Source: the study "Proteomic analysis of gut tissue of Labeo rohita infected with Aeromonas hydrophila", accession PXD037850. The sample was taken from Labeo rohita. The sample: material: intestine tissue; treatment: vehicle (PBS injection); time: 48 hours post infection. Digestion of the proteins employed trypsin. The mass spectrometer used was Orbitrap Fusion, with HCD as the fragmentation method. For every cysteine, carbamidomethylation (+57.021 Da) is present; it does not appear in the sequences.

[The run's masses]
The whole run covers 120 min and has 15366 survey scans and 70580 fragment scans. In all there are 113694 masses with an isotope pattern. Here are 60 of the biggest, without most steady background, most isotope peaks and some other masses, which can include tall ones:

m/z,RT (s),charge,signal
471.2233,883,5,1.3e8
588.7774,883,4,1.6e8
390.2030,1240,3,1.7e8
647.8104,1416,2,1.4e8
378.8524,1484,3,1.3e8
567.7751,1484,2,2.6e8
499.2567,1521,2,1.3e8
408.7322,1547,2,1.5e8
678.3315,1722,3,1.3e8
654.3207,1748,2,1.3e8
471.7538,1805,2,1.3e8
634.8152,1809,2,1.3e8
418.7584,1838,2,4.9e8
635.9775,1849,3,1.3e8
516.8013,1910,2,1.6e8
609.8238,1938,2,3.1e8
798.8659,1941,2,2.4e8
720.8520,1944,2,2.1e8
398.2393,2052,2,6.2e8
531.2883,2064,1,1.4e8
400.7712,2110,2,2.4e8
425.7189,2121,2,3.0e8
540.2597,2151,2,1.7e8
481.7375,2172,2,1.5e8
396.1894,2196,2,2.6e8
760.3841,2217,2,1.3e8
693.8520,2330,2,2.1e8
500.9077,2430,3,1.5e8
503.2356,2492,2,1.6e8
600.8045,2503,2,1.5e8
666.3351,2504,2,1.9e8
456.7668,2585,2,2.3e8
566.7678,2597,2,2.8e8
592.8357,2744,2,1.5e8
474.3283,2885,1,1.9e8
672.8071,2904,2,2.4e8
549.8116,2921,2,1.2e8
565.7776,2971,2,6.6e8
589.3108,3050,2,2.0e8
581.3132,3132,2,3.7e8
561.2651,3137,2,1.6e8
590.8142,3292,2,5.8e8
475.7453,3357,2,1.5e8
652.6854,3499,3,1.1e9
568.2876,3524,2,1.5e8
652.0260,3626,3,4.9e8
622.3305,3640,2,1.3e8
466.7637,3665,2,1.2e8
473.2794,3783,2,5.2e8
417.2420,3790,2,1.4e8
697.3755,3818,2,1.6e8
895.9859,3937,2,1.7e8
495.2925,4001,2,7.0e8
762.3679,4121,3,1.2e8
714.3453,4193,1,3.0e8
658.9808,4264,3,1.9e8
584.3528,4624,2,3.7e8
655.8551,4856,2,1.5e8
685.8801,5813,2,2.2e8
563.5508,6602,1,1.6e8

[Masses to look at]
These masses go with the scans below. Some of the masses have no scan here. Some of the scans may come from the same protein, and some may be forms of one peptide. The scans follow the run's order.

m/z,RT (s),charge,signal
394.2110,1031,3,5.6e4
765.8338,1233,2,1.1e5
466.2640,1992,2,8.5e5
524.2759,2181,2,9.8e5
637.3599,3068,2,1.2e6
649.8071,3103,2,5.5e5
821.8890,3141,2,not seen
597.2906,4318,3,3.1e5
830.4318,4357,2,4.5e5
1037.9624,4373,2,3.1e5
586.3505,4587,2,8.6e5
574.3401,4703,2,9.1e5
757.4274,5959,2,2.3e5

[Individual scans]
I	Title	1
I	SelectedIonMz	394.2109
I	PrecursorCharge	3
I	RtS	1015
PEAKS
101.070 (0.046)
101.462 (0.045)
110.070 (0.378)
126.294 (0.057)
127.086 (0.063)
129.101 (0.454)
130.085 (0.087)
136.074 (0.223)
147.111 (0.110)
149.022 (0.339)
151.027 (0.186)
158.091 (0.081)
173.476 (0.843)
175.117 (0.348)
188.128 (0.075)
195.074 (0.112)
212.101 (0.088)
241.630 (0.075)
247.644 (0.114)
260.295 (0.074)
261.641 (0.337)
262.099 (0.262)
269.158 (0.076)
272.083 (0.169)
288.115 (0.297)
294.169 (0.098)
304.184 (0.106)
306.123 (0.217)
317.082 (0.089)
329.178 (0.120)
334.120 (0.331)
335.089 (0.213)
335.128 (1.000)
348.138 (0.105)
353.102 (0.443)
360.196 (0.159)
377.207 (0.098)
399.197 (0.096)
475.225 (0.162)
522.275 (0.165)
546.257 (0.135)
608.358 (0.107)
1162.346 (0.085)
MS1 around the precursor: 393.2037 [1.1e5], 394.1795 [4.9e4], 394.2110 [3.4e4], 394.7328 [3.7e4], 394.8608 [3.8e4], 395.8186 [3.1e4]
Fragment assignments:
175.117,y1 +R
360.196,y3 +AN
475.225,y4 +D
546.257,y5 +A
294.169,b2 +HR
522.275,b4 +VE
261.641,b4++
158.091,y1-NH3
110.070,imm H
Best hit: HRVELADANR
Estimated confidence: secure
Competing matches: none

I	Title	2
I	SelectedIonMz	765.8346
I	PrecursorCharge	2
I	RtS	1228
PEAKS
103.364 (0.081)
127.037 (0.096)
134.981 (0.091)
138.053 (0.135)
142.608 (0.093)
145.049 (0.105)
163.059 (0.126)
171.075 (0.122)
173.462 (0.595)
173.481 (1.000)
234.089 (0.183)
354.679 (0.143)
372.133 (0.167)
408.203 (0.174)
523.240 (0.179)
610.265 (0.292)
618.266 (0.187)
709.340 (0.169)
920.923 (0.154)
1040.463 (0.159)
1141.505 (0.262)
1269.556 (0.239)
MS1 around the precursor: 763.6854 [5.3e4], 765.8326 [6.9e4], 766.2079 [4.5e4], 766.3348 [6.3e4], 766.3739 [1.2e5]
Fragment assignments:
408.203,y4
523.240,y5 +D
610.265,y6 +S
709.340,y7 +V
1040.463,y10 +TET
1141.505,y11 +T
1269.556,y12 +Q
372.133,b3-H2O
234.089,a2
Best hit: CTQTTETVSDSSSK
Estimated confidence: secure
Competing matches: none

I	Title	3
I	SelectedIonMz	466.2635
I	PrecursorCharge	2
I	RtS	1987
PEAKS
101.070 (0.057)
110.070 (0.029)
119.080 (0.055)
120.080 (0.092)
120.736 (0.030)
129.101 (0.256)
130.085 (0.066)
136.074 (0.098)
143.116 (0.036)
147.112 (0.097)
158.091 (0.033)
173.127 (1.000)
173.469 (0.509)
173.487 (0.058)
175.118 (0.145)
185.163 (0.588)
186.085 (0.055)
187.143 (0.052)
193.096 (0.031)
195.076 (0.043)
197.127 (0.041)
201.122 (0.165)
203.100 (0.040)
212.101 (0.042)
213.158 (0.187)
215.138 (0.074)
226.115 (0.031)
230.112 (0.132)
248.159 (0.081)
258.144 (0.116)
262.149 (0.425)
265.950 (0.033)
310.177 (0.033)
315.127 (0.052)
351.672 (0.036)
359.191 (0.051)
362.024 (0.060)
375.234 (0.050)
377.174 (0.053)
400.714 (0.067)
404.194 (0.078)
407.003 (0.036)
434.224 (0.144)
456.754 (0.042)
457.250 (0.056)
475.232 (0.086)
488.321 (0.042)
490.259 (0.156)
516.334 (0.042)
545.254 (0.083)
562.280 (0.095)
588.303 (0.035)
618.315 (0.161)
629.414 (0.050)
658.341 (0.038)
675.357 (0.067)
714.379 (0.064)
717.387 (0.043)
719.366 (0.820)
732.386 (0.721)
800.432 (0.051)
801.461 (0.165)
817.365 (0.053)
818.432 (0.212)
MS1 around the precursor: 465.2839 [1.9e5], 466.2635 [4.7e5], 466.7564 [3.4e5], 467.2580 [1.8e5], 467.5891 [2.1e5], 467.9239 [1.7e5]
Fragment assignments:
175.118,y1 +R
262.149,y2 +S
377.174,y3 +D
490.259,y4 +I
618.315,y5 +Q
719.366,y6 +T
818.432,y7 +V
213.158,b2 +IV
158.091,y1-NH3
351.672,y6-NH3++
400.714,y7-H2O++
185.163,a2
101.070,imm Q
Best hit: IVTQIDSR
Estimated confidence: secure
Competing matches: none
Likely also present: SLGLQGETK [z=2] - y1 147.112, b2 201.122, y2 248.159, b3 258.144, y4 434.224, y5 562.280, y6 675.357, y7 732.386

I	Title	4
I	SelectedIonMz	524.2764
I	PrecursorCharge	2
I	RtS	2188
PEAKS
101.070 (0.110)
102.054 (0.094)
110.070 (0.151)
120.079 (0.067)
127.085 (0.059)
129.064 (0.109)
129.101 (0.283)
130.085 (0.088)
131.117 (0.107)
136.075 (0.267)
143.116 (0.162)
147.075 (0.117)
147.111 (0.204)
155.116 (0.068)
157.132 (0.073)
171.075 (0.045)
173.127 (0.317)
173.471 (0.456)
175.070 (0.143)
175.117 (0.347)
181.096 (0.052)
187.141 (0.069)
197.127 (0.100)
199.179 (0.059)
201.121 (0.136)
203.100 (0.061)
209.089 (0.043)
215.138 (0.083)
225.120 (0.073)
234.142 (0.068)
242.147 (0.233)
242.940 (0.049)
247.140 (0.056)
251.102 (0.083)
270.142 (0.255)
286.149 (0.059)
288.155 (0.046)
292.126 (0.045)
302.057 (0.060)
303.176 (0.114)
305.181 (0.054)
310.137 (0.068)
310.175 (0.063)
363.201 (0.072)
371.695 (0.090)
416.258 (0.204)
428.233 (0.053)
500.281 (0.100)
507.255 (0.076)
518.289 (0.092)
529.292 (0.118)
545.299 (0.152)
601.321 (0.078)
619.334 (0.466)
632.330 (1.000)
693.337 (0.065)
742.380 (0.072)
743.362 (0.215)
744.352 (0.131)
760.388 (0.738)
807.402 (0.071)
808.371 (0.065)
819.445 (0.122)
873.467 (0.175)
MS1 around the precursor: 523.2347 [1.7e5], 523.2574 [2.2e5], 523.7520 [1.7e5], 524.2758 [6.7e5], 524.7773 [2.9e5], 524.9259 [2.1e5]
Fragment assignments:
175.117,y1 +R
303.176,y2 +Q
416.258,y3 +I
545.299,y4 +E
632.330,y5 +S
760.388,y6 +Q
873.467,y7 +L
175.070,b2 +SS
288.155,b3 +L
286.149,y2-NH3
742.380,y6-H2O
743.362,y6-NH3
371.695,y6-H2O++
428.233,y7-H2O++
270.142,b3-H2O
147.075,a2
173.127,internal SL-CO
201.121,internal SL
242.147,internal LQ
101.070,imm Q
102.054,imm E
Best hit: SSLQSEIQR
Estimated confidence: secure
Competing matches: none

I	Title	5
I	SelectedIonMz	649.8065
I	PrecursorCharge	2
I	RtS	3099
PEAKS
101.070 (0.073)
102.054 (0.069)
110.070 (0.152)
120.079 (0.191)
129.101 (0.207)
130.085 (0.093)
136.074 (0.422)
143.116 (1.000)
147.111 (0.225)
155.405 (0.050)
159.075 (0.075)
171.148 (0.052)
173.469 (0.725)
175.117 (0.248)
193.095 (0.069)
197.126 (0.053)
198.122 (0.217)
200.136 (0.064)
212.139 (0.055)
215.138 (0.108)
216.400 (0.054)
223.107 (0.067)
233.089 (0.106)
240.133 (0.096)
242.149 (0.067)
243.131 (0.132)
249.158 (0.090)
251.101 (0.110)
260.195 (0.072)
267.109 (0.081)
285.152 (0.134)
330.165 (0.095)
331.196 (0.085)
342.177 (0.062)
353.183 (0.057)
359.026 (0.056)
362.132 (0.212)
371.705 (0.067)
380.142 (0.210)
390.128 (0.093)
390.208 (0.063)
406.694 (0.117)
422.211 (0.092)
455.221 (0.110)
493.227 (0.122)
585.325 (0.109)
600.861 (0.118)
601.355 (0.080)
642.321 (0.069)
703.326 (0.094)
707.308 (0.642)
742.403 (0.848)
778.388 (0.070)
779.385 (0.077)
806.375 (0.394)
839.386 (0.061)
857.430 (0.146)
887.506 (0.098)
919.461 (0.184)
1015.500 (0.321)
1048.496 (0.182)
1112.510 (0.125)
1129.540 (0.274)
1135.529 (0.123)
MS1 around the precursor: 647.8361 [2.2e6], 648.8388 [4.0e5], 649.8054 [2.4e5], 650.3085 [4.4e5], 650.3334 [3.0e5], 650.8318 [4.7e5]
Fragment assignments:
175.117,y1 +R
707.308,y6
806.375,y7 +V
919.461,y8 +L
1048.496,y9 +E
1135.529,y10 +S
251.101,b2 +YS
380.142,b3 +E
493.227,b4 +L
233.089,b2-H2O
362.132,b3-H2O
223.107,a2
285.152,internal VGQ
330.165,internal SEL
101.070,imm Q
102.054,imm E
136.074,imm Y
Best hit: YSELVGQMTDR
Estimated confidence: secure
Competing matches: none

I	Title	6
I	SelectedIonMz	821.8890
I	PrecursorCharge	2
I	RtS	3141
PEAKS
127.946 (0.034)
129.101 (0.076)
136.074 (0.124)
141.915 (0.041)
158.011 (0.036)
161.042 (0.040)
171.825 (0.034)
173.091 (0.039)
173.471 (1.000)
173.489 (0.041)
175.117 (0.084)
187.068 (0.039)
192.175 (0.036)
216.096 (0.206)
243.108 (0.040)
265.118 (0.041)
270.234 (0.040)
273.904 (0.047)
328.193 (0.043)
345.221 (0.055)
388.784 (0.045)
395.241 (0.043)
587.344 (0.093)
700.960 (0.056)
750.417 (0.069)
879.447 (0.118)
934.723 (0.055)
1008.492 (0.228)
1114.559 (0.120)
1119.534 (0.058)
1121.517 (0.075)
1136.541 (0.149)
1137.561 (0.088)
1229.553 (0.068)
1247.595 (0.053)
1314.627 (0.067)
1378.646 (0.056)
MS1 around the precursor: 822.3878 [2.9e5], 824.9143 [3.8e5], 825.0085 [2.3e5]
Fragment assignments:
175.117,y1 +R
345.221,y3 +AV
587.344,y5 +EL
750.417,y6 +Y
879.447,y7 +E
1008.492,y8 +E
1136.541,y9 +Q
1378.646,y11 +NQ
265.118,b2 +YT
328.193,y3-NH3
1119.534,y9-NH3
1247.595,y10-NH3
136.074,imm Y
Best hit: YTNQQEEYELAVR
Estimated confidence: secure
Competing matches: none

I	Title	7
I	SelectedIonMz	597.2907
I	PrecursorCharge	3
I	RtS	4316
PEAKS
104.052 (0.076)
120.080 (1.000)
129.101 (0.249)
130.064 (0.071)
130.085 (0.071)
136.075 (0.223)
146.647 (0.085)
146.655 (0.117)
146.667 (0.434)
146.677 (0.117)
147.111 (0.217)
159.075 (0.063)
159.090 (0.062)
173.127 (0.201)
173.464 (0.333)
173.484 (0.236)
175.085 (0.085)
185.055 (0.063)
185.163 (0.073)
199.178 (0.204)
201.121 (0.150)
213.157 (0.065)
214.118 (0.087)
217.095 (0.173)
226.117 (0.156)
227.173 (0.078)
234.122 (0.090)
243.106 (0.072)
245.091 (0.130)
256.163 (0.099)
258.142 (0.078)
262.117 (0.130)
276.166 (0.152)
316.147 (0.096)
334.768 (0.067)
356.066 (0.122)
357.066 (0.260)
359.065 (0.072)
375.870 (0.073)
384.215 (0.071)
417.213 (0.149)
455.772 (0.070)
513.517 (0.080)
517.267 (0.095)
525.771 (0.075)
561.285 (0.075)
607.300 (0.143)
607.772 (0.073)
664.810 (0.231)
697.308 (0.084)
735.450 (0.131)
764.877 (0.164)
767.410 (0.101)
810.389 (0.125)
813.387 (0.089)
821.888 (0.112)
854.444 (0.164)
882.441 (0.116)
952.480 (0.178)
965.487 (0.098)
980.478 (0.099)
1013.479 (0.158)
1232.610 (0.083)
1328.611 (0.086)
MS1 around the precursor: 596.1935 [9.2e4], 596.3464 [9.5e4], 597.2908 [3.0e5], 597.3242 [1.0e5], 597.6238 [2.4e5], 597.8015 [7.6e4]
Fragment assignments:
147.111,y1 +K
517.267,y4 +NQQ
767.410,y6 +HL
384.215,y6++
882.441,y7 +D
1013.479,y8 +M
607.300,y10++ +SL
1328.611,y11 +D
664.810,y11++
764.877,y13++ +SL
821.888,y14++ +N
262.117,b2 +FN
129.101,y1-H2O
130.085,y1-NH3
258.142,y2-NH3
245.091,b2-NH3
813.387,b14-H2O++
234.122,a2
316.147,internal SLD
104.052,imm M
120.080,imm F
Best hit: FNSLDSLMDHLNQQK
Estimated confidence: secure
Competing matches: none

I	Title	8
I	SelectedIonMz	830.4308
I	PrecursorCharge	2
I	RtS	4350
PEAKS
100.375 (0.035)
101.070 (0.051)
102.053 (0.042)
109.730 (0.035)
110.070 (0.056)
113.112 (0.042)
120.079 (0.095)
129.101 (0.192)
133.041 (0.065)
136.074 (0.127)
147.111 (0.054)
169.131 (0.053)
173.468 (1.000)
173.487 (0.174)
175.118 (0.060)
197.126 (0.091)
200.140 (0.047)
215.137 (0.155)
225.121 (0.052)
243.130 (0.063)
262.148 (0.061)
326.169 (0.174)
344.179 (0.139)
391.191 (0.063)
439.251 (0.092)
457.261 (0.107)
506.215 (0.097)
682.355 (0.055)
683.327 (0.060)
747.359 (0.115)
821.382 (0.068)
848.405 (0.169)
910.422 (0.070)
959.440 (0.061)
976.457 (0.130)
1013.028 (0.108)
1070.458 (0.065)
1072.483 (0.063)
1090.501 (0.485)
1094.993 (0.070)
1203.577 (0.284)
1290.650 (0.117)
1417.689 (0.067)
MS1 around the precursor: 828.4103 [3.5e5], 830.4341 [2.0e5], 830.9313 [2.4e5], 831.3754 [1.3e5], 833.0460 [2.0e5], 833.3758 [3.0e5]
Fragment assignments:
175.118,y1 +R
262.148,y2 +S
391.191,y3 +E
506.215,y4 +D
747.359,y6 +LQ
848.405,y7 +T
976.457,y8 +Q
1090.501,y9 +N
1203.577,y10 +L
243.130,b2 +EL
344.179,b3 +T
457.261,b4 +L
959.440,y8-NH3
1072.483,y9-H2O
225.121,b2-H2O
326.169,b3-H2O
439.251,b4-H2O
102.053,a1
215.137,a2
101.070,imm Q
Best hit: ELTLLNQTLQDESR
Estimated confidence: secure
Competing matches: none

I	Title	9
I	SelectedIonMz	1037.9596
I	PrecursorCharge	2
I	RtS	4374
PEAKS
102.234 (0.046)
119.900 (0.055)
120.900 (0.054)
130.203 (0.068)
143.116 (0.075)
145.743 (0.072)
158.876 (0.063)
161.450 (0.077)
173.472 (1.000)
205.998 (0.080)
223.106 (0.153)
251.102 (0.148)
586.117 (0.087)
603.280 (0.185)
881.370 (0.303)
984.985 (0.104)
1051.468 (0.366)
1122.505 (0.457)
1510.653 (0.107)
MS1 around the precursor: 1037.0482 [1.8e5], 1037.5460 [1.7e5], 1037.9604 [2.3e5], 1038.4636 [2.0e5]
Fragment assignments:
603.280,y5
881.370,y7 +YD
1051.468,y9 +GI
1122.505,y10 +A
1510.653,y13 +DCI
251.102,b2 +SY
223.106,a2
Best hit: SYLGGSDCIAGIYDEANNR
Estimated confidence: probable
Competing matches: none

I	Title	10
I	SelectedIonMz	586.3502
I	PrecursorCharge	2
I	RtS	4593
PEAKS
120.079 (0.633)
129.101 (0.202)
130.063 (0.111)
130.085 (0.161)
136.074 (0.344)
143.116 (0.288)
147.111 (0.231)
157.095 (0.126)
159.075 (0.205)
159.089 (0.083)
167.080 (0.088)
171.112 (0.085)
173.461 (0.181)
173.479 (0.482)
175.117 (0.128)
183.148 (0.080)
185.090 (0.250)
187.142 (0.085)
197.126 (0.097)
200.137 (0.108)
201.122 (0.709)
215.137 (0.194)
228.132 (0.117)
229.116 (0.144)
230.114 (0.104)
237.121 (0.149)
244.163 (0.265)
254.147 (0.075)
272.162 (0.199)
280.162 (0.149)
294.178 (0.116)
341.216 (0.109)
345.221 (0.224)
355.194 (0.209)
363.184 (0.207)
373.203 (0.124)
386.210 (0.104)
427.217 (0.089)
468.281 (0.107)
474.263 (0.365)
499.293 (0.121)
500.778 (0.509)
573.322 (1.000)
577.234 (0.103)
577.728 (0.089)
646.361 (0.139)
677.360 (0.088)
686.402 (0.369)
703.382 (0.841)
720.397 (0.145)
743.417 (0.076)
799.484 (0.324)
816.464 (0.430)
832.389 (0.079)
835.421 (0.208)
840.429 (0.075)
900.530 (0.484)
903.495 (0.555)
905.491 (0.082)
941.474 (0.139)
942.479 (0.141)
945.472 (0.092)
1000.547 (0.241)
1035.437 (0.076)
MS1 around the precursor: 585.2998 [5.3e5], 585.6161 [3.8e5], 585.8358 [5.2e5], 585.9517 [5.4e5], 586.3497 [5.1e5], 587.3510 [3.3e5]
Fragment assignments:
147.111,y1 +K
363.184,y3 +TD
573.322,y5 +PL
686.402,y6 +L
799.484,y7 +L
900.530,y8 +T
159.075,b2 +TG
373.203,b4 +LT
129.101,y1-H2O
130.085,y1-NH3
254.147,b3-H2O
355.194,b4-H2O
468.281,b5-H2O
244.163,a3
427.217,internal PLTD
Best hit: TGLTLLPLTDK
Estimated confidence: secure
Competing matches: none
Likely also present: GLPSLGFINPR [z=2] - b2 171.112, y1 175.117, y3 386.210, y4 499.293, y5 646.361, y6 703.382, y7 816.464, y8 903.495, y9 1000.547

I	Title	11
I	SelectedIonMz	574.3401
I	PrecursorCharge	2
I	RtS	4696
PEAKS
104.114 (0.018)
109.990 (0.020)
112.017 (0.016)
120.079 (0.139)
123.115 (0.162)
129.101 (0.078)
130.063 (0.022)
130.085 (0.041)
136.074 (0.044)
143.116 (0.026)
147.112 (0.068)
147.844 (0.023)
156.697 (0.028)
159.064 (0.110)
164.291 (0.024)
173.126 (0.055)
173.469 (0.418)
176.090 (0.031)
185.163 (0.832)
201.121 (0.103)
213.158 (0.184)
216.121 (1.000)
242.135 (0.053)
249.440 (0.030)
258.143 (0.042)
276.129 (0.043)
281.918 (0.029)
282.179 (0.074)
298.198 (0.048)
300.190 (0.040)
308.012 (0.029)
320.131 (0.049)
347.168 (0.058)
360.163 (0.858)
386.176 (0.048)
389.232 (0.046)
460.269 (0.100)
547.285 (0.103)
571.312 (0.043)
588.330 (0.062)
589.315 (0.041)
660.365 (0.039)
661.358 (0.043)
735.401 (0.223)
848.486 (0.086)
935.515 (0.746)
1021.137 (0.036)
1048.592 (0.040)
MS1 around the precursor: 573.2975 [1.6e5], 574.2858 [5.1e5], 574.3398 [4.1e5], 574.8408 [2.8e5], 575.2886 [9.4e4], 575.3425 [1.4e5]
Fragment assignments:
147.112,y1 +K
389.232,y3 +IE
460.269,y4 +A
588.330,y5 +Q
735.401,y6 +F
848.486,y7 +L
935.515,y8 +S
1048.592,y9 +I
213.158,b2 +VI
300.190,b3 +S
129.101,y1-H2O
130.085,y1-NH3
258.143,y2-H2O
571.312,y5-NH3
282.179,b3-H2O
185.163,a2
173.126,internal IS-CO
201.121,internal IS
347.168,internal FQA
120.079,imm F
Best hit: VISLFQAIEK
Estimated confidence: secure
Competing matches: none

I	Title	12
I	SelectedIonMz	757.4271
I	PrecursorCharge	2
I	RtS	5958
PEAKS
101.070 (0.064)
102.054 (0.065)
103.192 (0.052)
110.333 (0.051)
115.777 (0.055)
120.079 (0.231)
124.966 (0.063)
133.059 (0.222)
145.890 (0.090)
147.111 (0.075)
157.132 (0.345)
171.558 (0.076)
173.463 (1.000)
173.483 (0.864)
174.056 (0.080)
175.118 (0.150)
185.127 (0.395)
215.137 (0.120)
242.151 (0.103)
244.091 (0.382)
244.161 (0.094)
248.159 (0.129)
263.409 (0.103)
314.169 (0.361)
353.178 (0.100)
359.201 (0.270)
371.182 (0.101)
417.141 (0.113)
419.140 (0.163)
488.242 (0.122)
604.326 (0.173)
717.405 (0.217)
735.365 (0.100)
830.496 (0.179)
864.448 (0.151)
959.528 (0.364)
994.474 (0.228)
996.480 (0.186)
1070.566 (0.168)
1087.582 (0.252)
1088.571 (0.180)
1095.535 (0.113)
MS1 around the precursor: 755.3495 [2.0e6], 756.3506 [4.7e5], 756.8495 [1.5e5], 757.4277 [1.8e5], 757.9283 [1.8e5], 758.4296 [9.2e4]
Fragment assignments:
147.111,y1 +K
248.159,y2 +T
604.326,y5 +NEL
717.405,y6 +I
359.201,y6++
830.496,y7 +L
959.528,y8 +E
1087.582,y9 +Q
185.127,b2 +AL
314.169,b3 +E
1070.566,y9-NH3
157.132,a2
101.070,imm Q
102.054,imm E
Best hit: ALELQELINELTK
Estimated confidence: secure
Competing matches: none

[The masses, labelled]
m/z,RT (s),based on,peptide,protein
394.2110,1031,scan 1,HRVELADANR,Desmoplakin-like protein (A0A498M167)
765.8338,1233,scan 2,CTQTTETVSDSSSK,Desmoplakin-like protein (A0A498M167)
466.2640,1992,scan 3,IVTQIDSR,Desmoplakin-like protein (A0A498M167)
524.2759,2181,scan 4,SSLQSEIQR,Desmoplakin-like protein (A0A498M167)
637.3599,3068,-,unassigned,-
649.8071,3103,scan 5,YSELVGQMTDR,Desmoplakin-like protein (A0A498M167)
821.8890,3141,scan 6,YTNQQEEYELAVR,Desmoplakin-like protein (A0A498M167)
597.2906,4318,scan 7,FNSLDSLMDHLNQQK,Desmoplakin-like protein (A0A498M167)
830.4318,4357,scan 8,ELTLLNQTLQDESR,Desmoplakin-like protein (A0A498M167)
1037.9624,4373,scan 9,SYLGGSDCIAGIYDEANNR,Desmoplakin-like protein (A0A498M167)
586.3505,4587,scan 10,TGLTLLPLTDK,Desmoplakin-like protein (A0A498M167)
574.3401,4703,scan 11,VISLFQAIEK,Desmoplakin-like protein (A0A498M167)
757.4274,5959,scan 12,ALELQELINELTK,Desmoplakin-like protein (A0A498M167)

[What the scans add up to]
- Scans 1, 2, 3, 4, 5, 6, 7, 8, 9, 10, 11 and 12: 12 peptides of Desmoplakin-like protein (ROHU_019286, A0A498M167). These scans cover residues 102-112, 116-123, 163-177, 378-390, 555-564, 572-585, 853-865, 983-991, 1041-1054, 1100-1118, 1195-1204 and 1287-1297 of its 1709 residues.